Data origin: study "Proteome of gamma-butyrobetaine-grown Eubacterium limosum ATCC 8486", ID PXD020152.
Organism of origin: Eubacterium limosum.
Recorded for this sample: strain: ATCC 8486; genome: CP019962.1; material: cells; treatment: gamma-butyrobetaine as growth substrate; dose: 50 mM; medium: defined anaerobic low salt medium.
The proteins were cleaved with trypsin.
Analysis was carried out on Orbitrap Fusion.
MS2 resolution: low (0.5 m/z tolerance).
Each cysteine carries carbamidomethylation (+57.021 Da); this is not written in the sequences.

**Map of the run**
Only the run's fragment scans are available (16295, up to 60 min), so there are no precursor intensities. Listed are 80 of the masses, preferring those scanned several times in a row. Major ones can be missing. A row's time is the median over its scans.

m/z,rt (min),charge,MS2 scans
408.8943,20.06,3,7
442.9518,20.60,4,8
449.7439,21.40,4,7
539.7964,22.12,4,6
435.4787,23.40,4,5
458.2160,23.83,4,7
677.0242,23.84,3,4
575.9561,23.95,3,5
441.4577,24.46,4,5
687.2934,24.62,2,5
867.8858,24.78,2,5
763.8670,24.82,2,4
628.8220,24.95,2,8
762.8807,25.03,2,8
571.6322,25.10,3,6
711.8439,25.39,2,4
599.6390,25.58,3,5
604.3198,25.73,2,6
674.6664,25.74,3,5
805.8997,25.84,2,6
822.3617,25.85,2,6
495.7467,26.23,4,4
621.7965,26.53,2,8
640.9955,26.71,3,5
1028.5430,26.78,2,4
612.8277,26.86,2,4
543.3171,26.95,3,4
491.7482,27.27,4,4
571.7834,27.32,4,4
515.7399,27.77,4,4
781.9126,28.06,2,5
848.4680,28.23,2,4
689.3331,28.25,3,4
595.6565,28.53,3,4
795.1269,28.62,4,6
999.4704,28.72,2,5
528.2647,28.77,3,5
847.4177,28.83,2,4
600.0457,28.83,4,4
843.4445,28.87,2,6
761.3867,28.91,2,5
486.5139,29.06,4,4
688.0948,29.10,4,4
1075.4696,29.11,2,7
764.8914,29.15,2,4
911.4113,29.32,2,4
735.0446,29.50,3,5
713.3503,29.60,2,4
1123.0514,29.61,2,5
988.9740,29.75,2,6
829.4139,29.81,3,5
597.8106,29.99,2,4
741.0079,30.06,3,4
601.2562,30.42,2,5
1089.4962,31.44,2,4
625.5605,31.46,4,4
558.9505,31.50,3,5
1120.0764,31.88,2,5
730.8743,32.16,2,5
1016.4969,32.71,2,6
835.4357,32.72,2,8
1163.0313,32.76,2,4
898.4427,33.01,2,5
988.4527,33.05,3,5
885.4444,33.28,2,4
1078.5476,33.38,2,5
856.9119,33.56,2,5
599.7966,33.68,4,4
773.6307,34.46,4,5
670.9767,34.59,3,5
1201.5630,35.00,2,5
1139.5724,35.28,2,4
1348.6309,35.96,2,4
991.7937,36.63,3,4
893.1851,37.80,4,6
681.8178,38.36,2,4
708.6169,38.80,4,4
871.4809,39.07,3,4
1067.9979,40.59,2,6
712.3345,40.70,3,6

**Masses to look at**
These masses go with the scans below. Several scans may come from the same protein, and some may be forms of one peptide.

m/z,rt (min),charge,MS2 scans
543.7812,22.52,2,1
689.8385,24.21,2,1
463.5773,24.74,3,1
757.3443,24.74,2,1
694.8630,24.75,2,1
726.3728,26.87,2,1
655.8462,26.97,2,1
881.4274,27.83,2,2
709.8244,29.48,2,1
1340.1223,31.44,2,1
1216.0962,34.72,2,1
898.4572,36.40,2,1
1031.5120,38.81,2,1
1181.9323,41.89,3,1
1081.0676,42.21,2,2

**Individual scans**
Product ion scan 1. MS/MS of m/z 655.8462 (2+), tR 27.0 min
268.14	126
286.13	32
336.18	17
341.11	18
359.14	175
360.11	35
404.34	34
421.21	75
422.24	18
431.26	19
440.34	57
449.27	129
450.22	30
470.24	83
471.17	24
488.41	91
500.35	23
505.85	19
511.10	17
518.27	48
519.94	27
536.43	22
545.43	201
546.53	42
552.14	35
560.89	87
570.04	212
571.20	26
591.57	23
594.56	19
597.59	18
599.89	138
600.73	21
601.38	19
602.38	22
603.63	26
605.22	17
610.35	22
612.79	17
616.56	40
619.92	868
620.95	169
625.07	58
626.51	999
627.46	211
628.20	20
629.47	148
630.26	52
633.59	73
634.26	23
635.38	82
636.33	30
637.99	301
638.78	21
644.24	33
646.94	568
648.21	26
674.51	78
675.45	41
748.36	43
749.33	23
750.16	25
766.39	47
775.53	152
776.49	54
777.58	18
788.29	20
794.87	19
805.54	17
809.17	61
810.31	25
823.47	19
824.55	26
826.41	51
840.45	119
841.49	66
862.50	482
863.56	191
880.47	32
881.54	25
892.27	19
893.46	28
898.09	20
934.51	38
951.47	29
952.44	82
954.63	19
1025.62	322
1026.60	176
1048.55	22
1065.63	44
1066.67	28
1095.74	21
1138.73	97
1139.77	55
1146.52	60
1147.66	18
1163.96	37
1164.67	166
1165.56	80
Hits:
- ATLYSTEGELVK: very strong
From: Xylulose kinase (xylB, A0AAC9QVY4)
Fragment matches: [(488.41, "y4"), (545.43, "y5"), (674.51, "y6"), (775.53, "y7"), (862.50, "y8"), (1025.62, "y9"), (1138.73, "y10"), (570.04, "y10^2"), (449.27, "b4"), (536.43, "b5"), (766.39, "b7"), (823.47, "b8"), (952.44, "b9"), (1065.63, "b10"), (1164.67, "b11"), (560.89, "y10-H2O^2"), (268.14, "b3-H2O"), (518.27, "b5-H2O"), (748.36, "b7-H2O"), (934.51, "b9-H2O"), (646.94, "prec-H2O^2"), (450.22, "b4 isotope"), (546.53, "y5 isotope"), (675.45, "y6 isotope"), (749.33, "b7-H2O isotope"), (776.49, "y7 isotope"), (863.56, "y8 isotope"), (1026.60, "y9 isotope"), (1066.67, "b10 isotope"), (1139.77, "y10 isotope"), (1165.56, "b11 isotope")]

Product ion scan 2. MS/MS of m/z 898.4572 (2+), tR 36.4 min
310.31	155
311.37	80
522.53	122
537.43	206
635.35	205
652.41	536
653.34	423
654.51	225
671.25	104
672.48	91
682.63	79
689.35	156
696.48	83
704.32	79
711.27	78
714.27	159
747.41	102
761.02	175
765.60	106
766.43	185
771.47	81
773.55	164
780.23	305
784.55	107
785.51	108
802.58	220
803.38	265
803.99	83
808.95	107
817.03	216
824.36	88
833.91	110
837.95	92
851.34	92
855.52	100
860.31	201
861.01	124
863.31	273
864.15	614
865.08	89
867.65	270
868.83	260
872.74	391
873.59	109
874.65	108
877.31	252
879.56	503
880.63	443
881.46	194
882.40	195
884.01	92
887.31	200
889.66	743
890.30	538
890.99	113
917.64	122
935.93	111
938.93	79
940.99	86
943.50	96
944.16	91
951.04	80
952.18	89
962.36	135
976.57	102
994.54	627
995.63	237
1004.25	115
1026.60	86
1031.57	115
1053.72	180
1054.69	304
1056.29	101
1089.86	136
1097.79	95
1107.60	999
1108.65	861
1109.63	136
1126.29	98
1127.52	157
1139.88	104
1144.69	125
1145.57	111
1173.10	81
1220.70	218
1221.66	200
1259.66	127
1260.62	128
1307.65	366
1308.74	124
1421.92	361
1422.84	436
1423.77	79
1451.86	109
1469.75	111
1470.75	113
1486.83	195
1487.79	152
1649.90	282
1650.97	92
Hits:
- SSTVNSILDNIDNLYK: very strong
From: GTP pyrophosphokinase (B2M23_07935, A0AAC9W2Y9)
Fragment matches: [(310.31, "y2"), (537.43, "y4"), (652.41, "y5"), (765.60, "y6"), (879.56, "y7"), (994.54, "y8"), (1107.60, "y9"), (1220.70, "y10"), (1307.65, "y11"), (1421.92, "y12"), (711.27, "y12^2"), (761.02, "y13^2"), (689.35, "b7"), (802.58, "b8"), (917.64, "b9"), (1031.57, "b10"), (1144.69, "b11"), (1259.66, "b12"), (1486.83, "b14"), (1649.90, "b15"), (635.35, "y5-NH3"), (976.57, "y8-H2O"), (784.55, "b8-H2O"), (785.51, "b8-NH3"), (1469.75, "b14-NH3"), (889.66, "prec-H2O^2"), (995.63, "y8 isotope"), (1108.65, "y9 isotope"), (1145.57, "b11 isotope"), (1221.66, "y10 isotope"), (1308.74, "y11 isotope"), (1470.75, "b14-NH3 isotope"), (1487.79, "b14 isotope"), (1650.97, "b15 isotope")]

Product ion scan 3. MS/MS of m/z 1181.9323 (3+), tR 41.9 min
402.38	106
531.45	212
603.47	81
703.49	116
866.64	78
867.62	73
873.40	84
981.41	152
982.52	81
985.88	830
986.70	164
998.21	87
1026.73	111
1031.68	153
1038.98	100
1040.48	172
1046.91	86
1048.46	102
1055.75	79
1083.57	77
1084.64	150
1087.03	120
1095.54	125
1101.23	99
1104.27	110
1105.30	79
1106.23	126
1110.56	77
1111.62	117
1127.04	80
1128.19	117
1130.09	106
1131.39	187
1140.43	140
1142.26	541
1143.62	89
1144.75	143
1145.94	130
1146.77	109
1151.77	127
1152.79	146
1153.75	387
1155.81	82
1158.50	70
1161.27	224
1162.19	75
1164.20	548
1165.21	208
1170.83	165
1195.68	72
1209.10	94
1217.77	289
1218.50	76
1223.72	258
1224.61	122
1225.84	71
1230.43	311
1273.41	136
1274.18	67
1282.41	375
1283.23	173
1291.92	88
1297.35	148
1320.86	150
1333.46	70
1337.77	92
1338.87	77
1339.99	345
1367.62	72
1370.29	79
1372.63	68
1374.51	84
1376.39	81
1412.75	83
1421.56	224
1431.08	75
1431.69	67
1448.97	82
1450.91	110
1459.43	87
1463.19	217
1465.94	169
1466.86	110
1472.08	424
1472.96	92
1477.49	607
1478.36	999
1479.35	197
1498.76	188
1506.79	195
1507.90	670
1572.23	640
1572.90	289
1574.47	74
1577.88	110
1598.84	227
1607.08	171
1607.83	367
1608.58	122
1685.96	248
Hits:
- VLDDHGLSASQ[+0.9840]LTISDEALLQIIEDYTAEAGVR: weak
- VLDDHGLSASQLTISDEALLQIIEDYTAEAGVR selected as M+1: very weak
- VLDDHGLSASQLTISDEALLQ[+0.9840]IIEDYTAEAGVR: very weak
From: Lon protease (lon, A0AAC9W4H8), if the peptide is right
Fragment matches, assuming the first: [(402.38, "y4"), (531.45, "y5"), (703.49, "y7"), (866.64, "y8"), (981.41, "y9"), (1110.56, "y10"), (1223.72, "y11"), (1577.88, "y14"), (1046.91, "y19^2"), (1153.75, "y21^2"), (1040.48, "b20^2"), (1161.27, "b22^2"), (1217.77, "b23^2"), (1282.41, "b24^2"), (1339.99, "b25^2"), (1421.56, "b26^2"), (1472.08, "b27^2"), (1572.23, "b29^2"), (1031.68, "b20-H2O^2"), (982.52, "y9 isotope"), (1224.61, "y11 isotope")]

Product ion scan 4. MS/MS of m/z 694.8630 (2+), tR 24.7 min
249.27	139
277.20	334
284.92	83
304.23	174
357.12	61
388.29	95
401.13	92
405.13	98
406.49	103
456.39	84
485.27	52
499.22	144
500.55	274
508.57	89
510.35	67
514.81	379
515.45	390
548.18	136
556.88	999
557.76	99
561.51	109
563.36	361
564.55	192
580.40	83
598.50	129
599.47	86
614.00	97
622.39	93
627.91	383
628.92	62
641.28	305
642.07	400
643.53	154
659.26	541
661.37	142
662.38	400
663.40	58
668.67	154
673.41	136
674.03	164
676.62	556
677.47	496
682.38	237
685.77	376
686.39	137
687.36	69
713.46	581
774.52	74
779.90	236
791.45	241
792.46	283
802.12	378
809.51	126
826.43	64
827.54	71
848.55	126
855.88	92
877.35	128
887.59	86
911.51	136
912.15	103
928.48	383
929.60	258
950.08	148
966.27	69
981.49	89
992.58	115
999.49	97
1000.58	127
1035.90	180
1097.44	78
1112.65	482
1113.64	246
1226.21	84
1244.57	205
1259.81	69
Hits:
- YLLAHDLGTSGNK: very strong
From: Xylulose kinase (xylB, A0AAC9QVY4)
Fragment matches: [(405.13, "y4"), (563.36, "y6"), (676.62, "y7"), (791.45, "y8"), (928.48, "y9"), (999.49, "y10"), (500.55, "y10^2"), (1112.65, "y11"), (556.88, "y11^2"), (277.20, "b2"), (598.50, "b5"), (713.46, "b6"), (826.43, "b7"), (388.29, "y4-NH3"), (774.52, "y8-NH3"), (911.51, "y9-NH3"), (580.40, "b5-H2O"), (249.27, "a2"), (685.77, "prec-H2O^2"), (929.60, "y9 isotope"), (1113.64, "y11 isotope")]

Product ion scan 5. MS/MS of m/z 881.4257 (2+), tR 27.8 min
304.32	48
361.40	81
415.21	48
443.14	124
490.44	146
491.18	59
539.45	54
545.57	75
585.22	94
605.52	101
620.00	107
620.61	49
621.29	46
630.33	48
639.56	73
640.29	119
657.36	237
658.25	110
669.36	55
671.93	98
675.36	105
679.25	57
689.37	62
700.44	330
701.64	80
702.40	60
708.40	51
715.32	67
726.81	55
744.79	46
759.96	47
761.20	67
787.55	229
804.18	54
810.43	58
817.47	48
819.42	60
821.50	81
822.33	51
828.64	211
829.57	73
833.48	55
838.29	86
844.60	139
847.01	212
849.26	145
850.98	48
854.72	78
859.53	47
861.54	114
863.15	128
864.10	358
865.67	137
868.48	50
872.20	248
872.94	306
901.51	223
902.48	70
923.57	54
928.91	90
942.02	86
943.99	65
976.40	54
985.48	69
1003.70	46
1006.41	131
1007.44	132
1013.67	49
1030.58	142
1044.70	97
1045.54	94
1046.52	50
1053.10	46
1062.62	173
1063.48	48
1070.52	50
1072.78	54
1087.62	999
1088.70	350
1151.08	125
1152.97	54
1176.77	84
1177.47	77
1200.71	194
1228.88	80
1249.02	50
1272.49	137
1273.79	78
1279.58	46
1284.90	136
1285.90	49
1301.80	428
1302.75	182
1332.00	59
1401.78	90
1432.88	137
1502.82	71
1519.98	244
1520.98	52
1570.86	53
Hits:
- NQSMTLGENSPIESVR: very strong
From: GTP pyrophosphokinase (B2M23_07935, A0AAC9W2Y9)
Fragment matches: [(361.40, "y3"), (490.44, "y4"), (700.44, "y6"), (787.55, "y7"), (901.51, "y8"), (1030.58, "y9"), (1087.62, "y10"), (1200.71, "y11"), (1301.80, "y12"), (1432.88, "y13"), (1519.98, "y14"), (675.36, "b6"), (861.54, "b8"), (1062.62, "b10"), (1272.49, "b12"), (1401.78, "b13"), (1013.67, "y9-NH3"), (1070.52, "y10-NH3"), (1502.82, "y14-NH3"), (443.14, "b4-H2O"), (657.36, "b6-H2O"), (715.32, "b7-NH3"), (844.60, "b8-NH3"), (1570.86, "b15-NH3"), (833.48, "a8"), (902.48, "y8 isotope"), (1063.48, "b10 isotope"), (1088.70, "y10 isotope"), (1302.75, "y12 isotope"), (1520.98, "y14 isotope")]

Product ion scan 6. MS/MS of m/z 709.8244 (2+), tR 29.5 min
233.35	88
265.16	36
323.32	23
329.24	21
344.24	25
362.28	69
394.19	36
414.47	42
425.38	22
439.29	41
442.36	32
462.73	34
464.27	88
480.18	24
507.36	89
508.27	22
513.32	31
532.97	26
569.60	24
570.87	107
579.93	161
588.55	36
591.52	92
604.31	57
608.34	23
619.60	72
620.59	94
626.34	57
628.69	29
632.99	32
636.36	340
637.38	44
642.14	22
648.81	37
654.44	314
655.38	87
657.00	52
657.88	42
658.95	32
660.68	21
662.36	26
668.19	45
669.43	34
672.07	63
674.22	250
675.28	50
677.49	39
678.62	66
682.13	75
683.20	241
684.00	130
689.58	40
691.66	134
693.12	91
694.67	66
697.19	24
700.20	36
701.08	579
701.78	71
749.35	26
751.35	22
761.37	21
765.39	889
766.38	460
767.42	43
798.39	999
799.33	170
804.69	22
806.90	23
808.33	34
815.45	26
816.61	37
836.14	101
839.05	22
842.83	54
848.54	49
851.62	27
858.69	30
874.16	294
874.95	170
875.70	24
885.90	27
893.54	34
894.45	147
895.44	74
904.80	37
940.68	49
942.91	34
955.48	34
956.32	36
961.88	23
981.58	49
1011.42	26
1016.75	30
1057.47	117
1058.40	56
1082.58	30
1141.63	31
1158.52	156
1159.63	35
Hits:
- FLTYEPGFCER: very strong
From: Extradiol ring-cleavage dioxygenase (B2M23_16975, A0AAC9W4N4)
Fragment matches: [(464.27, "y3"), (765.39, "y6"), (894.45, "y7"), (1057.47, "y8"), (1158.52, "y9"), (579.93, "y9^2"), (362.28, "b3"), (654.44, "b5"), (751.35, "b6"), (955.48, "b8"), (570.87, "y9-H2O^2"), (344.24, "b3-H2O"), (507.36, "b4-H2O"), (233.35, "a2"), (636.36, "y10^2 or b5-H2O"), (701.08, "prec-H2O^2"), (508.27, "b4-H2O isotope"), (655.38, "b5 isotope"), (766.38, "y6 isotope"), (895.44, "y7 isotope"), (1058.40, "y8 isotope"), (1159.63, "y9 isotope")]

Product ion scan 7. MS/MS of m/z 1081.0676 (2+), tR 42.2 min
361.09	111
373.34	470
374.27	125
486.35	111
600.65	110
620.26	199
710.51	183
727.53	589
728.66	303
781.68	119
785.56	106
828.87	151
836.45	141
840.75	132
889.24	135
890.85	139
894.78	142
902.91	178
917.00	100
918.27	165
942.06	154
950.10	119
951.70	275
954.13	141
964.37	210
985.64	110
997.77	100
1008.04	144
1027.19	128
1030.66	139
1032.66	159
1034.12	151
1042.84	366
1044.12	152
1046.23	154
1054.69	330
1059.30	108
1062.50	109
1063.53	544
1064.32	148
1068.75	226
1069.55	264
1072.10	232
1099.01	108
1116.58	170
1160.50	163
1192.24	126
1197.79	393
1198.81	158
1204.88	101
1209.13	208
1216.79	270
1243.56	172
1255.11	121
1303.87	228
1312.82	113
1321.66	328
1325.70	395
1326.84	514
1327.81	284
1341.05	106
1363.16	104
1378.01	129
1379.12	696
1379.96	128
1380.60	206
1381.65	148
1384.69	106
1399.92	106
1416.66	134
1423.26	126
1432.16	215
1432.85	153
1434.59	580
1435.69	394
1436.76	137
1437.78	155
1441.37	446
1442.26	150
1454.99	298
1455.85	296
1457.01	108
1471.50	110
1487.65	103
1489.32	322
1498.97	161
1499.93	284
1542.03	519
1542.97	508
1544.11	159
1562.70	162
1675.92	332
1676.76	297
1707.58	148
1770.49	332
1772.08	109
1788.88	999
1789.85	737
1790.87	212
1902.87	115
Hits:
- DFEDLSEQEDLIQLILLK: very strong
From: GTP pyrophosphokinase (B2M23_07935, A0AAC9W2Y9)
Fragment matches: [(373.34, "y3"), (486.35, "y4"), (727.53, "y6"), (840.75, "y7"), (1068.75, "y9"), (1197.79, "y10"), (1325.70, "y11"), (1454.99, "y12"), (1542.03, "y13"), (950.10, "y16^2"), (620.26, "b5"), (836.45, "b7"), (964.37, "b8"), (1321.66, "b11"), (1434.59, "b12"), (1562.70, "b13"), (1675.92, "b14"), (1788.88, "b15"), (710.51, "y6-NH3"), (1416.66, "b12-H2O"), (1072.10, "prec-H2O^2"), (728.66, "y6 isotope"), (1198.81, "y10 isotope"), (1435.69, "b12 isotope"), (1455.85, "y12 isotope"), (1542.97, "y13 isotope"), (1676.76, "b14 isotope"), (1789.85, "b15 isotope")]

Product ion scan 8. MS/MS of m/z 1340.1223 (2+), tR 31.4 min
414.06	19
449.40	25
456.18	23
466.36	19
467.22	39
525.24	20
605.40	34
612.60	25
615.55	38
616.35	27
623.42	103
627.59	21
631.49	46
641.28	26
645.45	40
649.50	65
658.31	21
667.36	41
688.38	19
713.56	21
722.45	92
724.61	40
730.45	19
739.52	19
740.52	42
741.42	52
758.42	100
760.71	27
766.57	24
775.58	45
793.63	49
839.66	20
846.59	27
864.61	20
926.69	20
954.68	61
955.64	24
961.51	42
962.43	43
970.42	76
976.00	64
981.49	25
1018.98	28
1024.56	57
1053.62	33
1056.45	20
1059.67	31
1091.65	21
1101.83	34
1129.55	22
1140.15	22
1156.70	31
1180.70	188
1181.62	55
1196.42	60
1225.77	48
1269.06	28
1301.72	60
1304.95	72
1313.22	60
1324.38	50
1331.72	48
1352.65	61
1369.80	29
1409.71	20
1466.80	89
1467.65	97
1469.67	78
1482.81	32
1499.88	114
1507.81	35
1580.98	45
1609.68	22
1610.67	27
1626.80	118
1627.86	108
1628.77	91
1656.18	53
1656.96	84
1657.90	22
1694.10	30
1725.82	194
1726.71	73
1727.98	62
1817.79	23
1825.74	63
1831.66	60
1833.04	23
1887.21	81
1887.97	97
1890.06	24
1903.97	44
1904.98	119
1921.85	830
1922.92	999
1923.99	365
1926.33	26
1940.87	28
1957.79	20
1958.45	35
Hits:
- ACGLVSGIPVVCGGGDGVCAAVGTGCTK: very strong
From: Xylulose kinase (xylB, A0AAC9QVY4)
Fragment matches: [(623.42, "y6"), (722.45, "y7"), (793.63, "y8"), (864.61, "y9"), (1024.56, "y10"), (1180.70, "y12"), (1352.65, "y14"), (1409.71, "y15"), (1466.80, "y16"), (1626.80, "y17"), (1725.82, "y18"), (1921.85, "y20"), (961.51, "y20^2"), (645.45, "b7"), (758.42, "b8"), (954.68, "b10"), (1053.62, "b11"), (1499.88, "b16"), (605.40, "y6-H2O"), (775.58, "y8-H2O"), (846.59, "y9-H2O"), (1609.68, "y17-NH3"), (1903.97, "y20-H2O"), (1904.98, "y20-NH3"), (740.52, "b8-H2O"), (926.69, "a10"), (955.64, "b10 isotope"), (1181.62, "y12 isotope"), (1467.65, "y16 isotope"), (1610.67, "y17-NH3 isotope"), (1627.86, "y17 isotope"), (1726.71, "y18 isotope"), (1922.92, "y20 isotope")]

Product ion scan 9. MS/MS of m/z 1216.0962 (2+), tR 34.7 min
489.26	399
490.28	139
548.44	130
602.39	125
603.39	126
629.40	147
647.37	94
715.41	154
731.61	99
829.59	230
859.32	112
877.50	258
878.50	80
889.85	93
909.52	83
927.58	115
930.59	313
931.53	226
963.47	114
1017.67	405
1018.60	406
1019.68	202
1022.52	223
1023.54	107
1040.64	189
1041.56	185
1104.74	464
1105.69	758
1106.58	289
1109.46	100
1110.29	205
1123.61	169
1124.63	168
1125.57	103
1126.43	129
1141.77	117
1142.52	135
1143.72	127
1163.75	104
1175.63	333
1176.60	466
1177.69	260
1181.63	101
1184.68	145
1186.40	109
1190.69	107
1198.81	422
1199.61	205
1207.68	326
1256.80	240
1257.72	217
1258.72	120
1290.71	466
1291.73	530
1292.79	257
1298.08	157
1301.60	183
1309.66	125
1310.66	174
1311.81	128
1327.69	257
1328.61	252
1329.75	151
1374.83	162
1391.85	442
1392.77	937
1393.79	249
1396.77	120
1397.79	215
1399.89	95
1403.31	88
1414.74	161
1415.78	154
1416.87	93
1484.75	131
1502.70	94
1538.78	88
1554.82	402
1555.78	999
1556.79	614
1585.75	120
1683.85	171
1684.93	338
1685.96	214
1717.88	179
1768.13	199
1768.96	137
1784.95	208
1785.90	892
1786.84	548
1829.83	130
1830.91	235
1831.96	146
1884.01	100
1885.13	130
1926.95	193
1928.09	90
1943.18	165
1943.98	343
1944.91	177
Hits:
- LTGEFVTEYTDASSTNLLDLNK: very strong
From: Xylulose kinase (xylB, A0AAC9QVY4)
Fragment matches: [(489.26, "y4"), (602.39, "y5"), (715.41, "y6"), (829.59, "y7"), (930.59, "y8"), (1017.67, "y9"), (1104.74, "y10"), (1175.63, "y11"), (1290.71, "y12"), (1391.85, "y13"), (1554.82, "y14"), (1683.85, "y15"), (1784.95, "y16"), (1884.01, "y17"), (548.44, "b5"), (647.37, "b6"), (877.50, "b8"), (1040.64, "b9"), (1327.69, "b12"), (1414.74, "b13"), (1829.83, "b17"), (629.40, "b6-H2O"), (1022.52, "b9-H2O"), (1123.61, "b10-H2O"), (1309.66, "b12-H2O"), (1396.77, "b13-H2O"), (490.28, "y4 isotope"), (878.50, "b8 isotope"), (931.53, "y8 isotope"), (1023.54, "b9-H2O isotope"), (1328.61, "b12 isotope"), (1415.78, "b13 isotope"), (1885.13, "y17 isotope")]

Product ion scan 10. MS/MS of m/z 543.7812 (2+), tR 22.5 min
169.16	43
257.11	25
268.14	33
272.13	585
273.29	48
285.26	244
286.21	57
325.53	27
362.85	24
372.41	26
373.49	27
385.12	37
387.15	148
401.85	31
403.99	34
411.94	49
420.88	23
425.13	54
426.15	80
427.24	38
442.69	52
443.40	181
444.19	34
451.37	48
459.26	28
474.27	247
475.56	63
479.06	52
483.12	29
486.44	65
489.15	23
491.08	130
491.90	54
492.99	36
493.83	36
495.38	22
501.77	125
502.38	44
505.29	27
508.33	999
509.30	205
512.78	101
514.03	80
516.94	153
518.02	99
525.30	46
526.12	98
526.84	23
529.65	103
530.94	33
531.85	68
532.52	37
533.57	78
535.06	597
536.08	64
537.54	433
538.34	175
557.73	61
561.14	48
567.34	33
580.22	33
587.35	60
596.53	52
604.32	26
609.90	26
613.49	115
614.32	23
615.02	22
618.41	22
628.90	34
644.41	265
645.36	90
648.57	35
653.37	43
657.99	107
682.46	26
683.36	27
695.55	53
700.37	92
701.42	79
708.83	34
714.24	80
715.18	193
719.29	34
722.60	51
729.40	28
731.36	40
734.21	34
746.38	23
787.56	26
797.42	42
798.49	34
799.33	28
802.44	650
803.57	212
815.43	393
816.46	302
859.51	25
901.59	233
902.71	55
Hits:
- NAVSAGLSDPR: very strong
From: Extradiol ring-cleavage dioxygenase (B2M23_16975, A0AAC9W4N4)
Fragment matches: [(272.13, "y2"), (387.15, "y3"), (474.27, "y4"), (587.35, "y5"), (644.41, "y6"), (715.18, "y7"), (802.44, "y8"), (901.59, "y9"), (285.26, "b3"), (443.40, "b5"), (613.49, "b7"), (700.37, "b8"), (815.43, "b9"), (169.16, "b2-NH3"), (268.14, "b3-NH3"), (682.46, "b8-H2O"), (683.36, "b8-NH3"), (797.42, "b9-H2O"), (257.11, "a3"), (535.06, "prec-H2O^2"), (614.32, "b7 isotope"), (645.36, "y6 isotope"), (803.57, "y8 isotope"), (902.71, "y9 isotope")]

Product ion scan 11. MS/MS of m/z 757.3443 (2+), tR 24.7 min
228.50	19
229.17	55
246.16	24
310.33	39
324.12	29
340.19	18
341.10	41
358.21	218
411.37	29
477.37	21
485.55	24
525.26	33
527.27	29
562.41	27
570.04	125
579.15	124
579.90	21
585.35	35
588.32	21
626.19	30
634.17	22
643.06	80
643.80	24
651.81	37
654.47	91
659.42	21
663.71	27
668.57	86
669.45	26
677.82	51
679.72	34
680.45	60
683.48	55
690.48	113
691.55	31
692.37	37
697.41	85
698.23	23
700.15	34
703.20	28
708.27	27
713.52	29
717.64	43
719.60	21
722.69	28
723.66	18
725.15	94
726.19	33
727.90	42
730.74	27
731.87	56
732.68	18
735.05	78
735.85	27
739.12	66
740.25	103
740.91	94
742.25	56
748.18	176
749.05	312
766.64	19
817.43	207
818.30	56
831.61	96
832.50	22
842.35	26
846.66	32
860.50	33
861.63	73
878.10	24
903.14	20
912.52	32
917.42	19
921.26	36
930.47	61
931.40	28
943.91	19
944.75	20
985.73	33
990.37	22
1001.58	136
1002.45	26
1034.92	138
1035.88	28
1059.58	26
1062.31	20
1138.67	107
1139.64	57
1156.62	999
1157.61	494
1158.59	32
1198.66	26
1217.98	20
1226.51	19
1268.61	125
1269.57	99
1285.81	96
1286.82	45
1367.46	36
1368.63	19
Hits:
- NNEPEIYENTYK: very strong
From: Xylulose kinase (xylB, A0AAC9QVY4)
Fragment matches: [(310.33, "y2"), (411.37, "y3"), (525.26, "y4"), (654.47, "y5"), (817.43, "y6"), (930.47, "y7"), (1059.58, "y8"), (1156.62, "y9"), (579.15, "y9^2"), (1285.81, "y10"), (229.17, "b2"), (358.21, "b3"), (697.41, "b6"), (860.50, "b7"), (912.52, "y7-H2O"), (1138.67, "y9-H2O"), (570.04, "y9-H2O^2"), (1268.61, "y10-NH3"), (340.19, "b3-H2O"), (341.10, "b3-NH3"), (680.45, "b6-NH3"), (842.35, "b7-H2O"), (748.18, "prec-H2O^2"), (698.23, "b6 isotope"), (818.30, "y6 isotope"), (931.40, "y7 isotope"), (1157.61, "y9 isotope"), (1269.57, "y10-NH3 isotope"), (1286.82, "y10 isotope")]

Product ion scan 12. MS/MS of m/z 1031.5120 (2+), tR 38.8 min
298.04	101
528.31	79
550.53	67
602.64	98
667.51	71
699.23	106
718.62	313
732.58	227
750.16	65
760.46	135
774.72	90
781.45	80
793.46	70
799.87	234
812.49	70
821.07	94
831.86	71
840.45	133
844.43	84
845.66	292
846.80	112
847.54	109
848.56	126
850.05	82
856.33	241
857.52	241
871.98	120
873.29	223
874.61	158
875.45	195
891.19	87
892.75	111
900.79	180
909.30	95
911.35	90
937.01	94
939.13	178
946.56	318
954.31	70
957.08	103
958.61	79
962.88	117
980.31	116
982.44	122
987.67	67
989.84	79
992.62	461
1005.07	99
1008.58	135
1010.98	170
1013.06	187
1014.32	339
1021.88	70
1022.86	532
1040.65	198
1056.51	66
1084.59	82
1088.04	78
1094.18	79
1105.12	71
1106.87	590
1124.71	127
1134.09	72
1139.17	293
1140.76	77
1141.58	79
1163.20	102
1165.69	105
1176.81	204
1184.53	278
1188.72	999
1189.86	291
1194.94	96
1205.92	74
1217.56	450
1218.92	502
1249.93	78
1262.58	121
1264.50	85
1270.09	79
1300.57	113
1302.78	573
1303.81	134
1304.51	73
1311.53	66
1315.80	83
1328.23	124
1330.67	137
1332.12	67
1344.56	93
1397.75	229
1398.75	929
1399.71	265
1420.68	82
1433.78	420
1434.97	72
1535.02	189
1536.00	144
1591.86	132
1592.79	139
Hits:
- GINDAGTMNPVFILDEIDK: very strong
From: Lon protease (lon, A0AAC9W4H8)
Fragment matches: [(732.58, "y6"), (845.66, "y7"), (992.62, "y8"), (1188.72, "y10"), (1302.78, "y11"), (1433.78, "y12"), (1591.86, "y14"), (946.56, "y17^2"), (528.31, "b6"), (760.46, "b8"), (1217.56, "b12"), (1330.67, "b13"), (1022.86, "prec-H2O^2"), (846.80, "y7 isotope"), (1189.86, "y10 isotope"), (1303.81, "y11 isotope"), (1434.97, "y12 isotope"), (1592.79, "y14 isotope")]

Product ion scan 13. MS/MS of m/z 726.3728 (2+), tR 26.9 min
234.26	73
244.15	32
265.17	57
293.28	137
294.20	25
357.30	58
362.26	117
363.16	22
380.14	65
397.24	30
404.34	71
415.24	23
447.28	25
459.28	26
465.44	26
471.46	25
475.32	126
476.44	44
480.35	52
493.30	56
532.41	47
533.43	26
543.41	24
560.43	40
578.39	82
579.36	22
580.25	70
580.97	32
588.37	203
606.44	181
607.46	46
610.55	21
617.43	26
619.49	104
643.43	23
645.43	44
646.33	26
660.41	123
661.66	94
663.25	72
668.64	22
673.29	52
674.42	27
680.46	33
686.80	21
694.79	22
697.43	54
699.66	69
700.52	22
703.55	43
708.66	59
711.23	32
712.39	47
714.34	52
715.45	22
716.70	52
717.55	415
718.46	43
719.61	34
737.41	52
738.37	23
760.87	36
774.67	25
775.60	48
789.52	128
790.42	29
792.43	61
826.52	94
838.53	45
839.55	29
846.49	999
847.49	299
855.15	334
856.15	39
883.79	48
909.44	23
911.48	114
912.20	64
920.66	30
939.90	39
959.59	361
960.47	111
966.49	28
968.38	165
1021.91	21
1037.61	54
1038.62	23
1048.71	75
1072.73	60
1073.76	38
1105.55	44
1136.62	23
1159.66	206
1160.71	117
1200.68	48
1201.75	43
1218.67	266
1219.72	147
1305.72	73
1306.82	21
Hits:
- YESLLGEQQGISK: very strong
From: Xylulose kinase (xylB, A0AAC9QVY4)
Fragment matches: [(234.26, "y2"), (404.34, "y4"), (532.41, "y5"), (660.41, "y6"), (789.52, "y7"), (846.49, "y8"), (959.59, "y9"), (1072.73, "y10"), (1159.66, "y11"), (293.28, "b2"), (380.14, "b3"), (493.30, "b4"), (606.44, "b5"), (792.43, "b7"), (920.66, "b8"), (1048.71, "b9"), (1105.55, "b10"), (1218.67, "b11"), (1305.72, "b12"), (643.43, "y6-NH3"), (362.26, "b3-H2O"), (475.32, "b4-H2O"), (588.37, "b5-H2O"), (645.43, "b6-H2O"), (1200.68, "b11-H2O"), (265.17, "a2"), (578.39, "a5"), (717.55, "prec-H2O^2"), (363.16, "b3-H2O isotope"), (476.44, "b4-H2O isotope"), (607.46, "b5 isotope"), (790.42, "y7 isotope"), (847.49, "y8 isotope"), (960.47, "y9 isotope"), (1073.76, "y10 isotope"), (1160.71, "y11 isotope"), (1219.72, "b11 isotope"), (1306.82, "b12 isotope")]

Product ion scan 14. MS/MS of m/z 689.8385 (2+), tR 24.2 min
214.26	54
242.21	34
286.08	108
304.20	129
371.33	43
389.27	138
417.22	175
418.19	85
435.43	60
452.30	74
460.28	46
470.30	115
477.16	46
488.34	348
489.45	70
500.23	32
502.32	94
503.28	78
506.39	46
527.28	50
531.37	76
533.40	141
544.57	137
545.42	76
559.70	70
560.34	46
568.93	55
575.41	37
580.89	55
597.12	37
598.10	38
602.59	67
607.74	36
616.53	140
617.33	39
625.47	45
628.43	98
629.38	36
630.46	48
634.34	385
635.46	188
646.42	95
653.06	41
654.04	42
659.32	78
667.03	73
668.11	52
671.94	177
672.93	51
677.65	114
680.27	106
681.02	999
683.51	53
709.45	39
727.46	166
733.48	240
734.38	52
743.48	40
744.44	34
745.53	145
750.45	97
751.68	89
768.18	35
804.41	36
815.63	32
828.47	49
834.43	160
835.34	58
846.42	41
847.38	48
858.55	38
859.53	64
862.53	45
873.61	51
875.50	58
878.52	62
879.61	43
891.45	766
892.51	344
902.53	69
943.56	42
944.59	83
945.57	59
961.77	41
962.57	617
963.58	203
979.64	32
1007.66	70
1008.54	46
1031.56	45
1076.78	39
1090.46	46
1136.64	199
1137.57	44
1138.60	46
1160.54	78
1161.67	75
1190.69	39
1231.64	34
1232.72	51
Hits:
- STDIAGTVTDEAAK: very strong
From: Xylulose kinase (xylB, A0AAC9QVY4)
Fragment matches: [(533.40, "y5"), (634.34, "y6"), (733.48, "y7"), (834.43, "y8"), (891.45, "y9"), (962.57, "y10"), (1190.69, "y12"), (304.20, "b3"), (417.22, "b4"), (488.34, "b5"), (646.42, "b7"), (745.53, "b8"), (846.42, "b9"), (1090.46, "b11"), (1232.72, "b13"), (616.53, "y6-H2O"), (873.61, "y9-H2O"), (944.59, "y10-H2O"), (286.08, "b3-H2O"), (470.30, "b5-H2O"), (527.28, "b6-H2O"), (628.43, "b7-H2O"), (727.46, "b8-H2O"), (828.47, "b9-H2O"), (943.56, "b10-H2O"), (389.27, "a4"), (460.28, "a5"), (681.02, "prec-H2O^2"), (489.45, "b5 isotope"), (629.38, "b7-H2O isotope"), (635.46, "y6 isotope"), (734.38, "y7 isotope"), (835.34, "y8 isotope"), (892.51, "y9 isotope"), (963.58, "y10 isotope")]

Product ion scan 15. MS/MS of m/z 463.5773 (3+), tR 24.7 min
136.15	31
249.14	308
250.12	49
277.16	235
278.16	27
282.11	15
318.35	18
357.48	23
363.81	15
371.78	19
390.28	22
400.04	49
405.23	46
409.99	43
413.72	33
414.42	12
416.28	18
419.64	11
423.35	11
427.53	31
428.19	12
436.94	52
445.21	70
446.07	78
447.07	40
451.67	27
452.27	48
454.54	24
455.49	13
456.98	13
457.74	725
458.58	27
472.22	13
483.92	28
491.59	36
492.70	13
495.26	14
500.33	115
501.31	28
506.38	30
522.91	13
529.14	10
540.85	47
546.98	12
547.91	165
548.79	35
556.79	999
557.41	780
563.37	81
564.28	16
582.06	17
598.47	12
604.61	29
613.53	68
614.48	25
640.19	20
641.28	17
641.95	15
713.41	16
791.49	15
The same neutral mass as scan 4, at another charge and at about the same time. Recurring here: scan 4's b2, y4, y6, y10^2 and y11^2.
Hits:
- YLLAHDLGTSGNK: very strong
From: Xylulose kinase (xylB, A0AAC9QVY4)
Fragment matches: [(405.23, "y4"), (506.38, "y5"), (563.37, "y6"), (500.33, "y10^2"), (556.79, "y11^2"), (277.16, "b2"), (390.28, "b3"), (357.48, "b6^2"), (413.72, "b7^2"), (547.91, "y11-H2O^2"), (249.14, "a2"), (457.74, "prec-H2O^3"), (564.28, "y6 isotope")]

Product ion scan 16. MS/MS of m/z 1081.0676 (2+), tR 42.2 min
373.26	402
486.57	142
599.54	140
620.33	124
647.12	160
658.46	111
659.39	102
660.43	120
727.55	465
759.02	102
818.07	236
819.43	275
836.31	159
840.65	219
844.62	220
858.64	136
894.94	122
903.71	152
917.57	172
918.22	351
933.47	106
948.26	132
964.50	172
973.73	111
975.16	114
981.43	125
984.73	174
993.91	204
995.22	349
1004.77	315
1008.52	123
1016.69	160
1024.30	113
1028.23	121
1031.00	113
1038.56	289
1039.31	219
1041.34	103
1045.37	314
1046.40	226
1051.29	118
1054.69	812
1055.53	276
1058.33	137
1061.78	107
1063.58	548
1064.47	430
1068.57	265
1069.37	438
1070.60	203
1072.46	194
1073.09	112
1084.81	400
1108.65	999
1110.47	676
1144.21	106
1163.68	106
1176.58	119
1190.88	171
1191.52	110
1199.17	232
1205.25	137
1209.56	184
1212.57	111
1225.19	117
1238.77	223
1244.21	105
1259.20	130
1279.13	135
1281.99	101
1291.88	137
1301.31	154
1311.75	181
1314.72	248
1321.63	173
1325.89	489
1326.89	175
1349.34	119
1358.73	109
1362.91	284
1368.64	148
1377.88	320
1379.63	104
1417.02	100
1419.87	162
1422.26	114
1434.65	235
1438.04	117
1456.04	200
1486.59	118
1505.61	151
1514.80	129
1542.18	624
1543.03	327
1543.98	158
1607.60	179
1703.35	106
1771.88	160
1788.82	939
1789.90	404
Same precursor as scan 7 and at about the same time. Recurring here: that scan's b15, y3, y4, y6, y7, y9, y11 and y13.
Hits:
- DFEDLSEQEDLIQLILLK: very strong
From: GTP pyrophosphokinase (B2M23_07935, A0AAC9W2Y9)
Fragment matches: [(373.26, "y3"), (486.57, "y4"), (599.54, "y5"), (727.55, "y6"), (840.65, "y7"), (1068.57, "y9"), (1325.89, "y11"), (1542.18, "y13"), (620.33, "b5"), (836.31, "b7"), (964.50, "b8"), (1321.63, "b11"), (1434.65, "b12"), (1788.82, "b15"), (1191.52, "b10-NH3"), (1771.88, "b15-NH3"), (1326.89, "y11 isotope"), (1543.03, "y13 isotope"), (1789.90, "b15 isotope")]

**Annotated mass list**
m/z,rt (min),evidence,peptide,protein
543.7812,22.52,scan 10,NAVSAGLSDPR,Extradiol ring-cleavage dioxygenase (A0AAC9W4N4)
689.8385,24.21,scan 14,STDIAGTVTDEAAK,xylB
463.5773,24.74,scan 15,YLLAHDLGTSGNK,xylB
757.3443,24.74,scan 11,NNEPEIYENTYK,xylB
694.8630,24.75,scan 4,YLLAHDLGTSGNK,xylB
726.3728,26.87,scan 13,YESLLGEQQGISK,xylB
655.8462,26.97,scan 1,ATLYSTEGELVK,xylB
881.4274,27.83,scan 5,NQSMTLGENSPIESVR,GTP pyrophosphokinase (A0AAC9W2Y9)
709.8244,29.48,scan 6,FLTYEPGFCER,Extradiol ring-cleavage dioxygenase (A0AAC9W4N4)
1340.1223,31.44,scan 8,ACGLVSGIPVVCGGGDGVCAAVGTGCTK,xylB
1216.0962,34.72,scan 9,LTGEFVTEYTDASSTNLLDLNK,xylB
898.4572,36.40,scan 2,SSTVNSILDNIDNLYK,GTP pyrophosphokinase (A0AAC9W2Y9)
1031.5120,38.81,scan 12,GINDAGTMNPVFILDEIDK,lon
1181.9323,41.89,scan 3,VLDDHGLSASQ[+0.9840]LTISDEALLQIIEDYTAEAGVR (only a guess),"lon, if the peptide is right"
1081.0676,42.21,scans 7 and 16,DFEDLSEQEDLIQLILLK,GTP pyrophosphokinase (A0AAC9W2Y9)

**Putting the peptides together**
- Scans 1, 4, 8, 9, 11, 13, 14 and 15: 7 peptides of Xylulose kinase (xylB, A0AAC9QVY4). These scans cover residues 4-28, 142-153, 165-186, 210-251 and 314-326 of its 508 residues.
- Scans 2, 5, 7 and 16: 3 peptides of GTP pyrophosphokinase (B2M23_07935, A0AAC9W2Y9). These scans cover residues 29-44, 220-235 and 248-265 of its 279 residues.
- Scans 6 and 10: 2 peptides of Extradiol ring-cleavage dioxygenase (B2M23_16975, A0AAC9W4N4). These scans cover residues 212-222 and 362-372 of its 461 residues.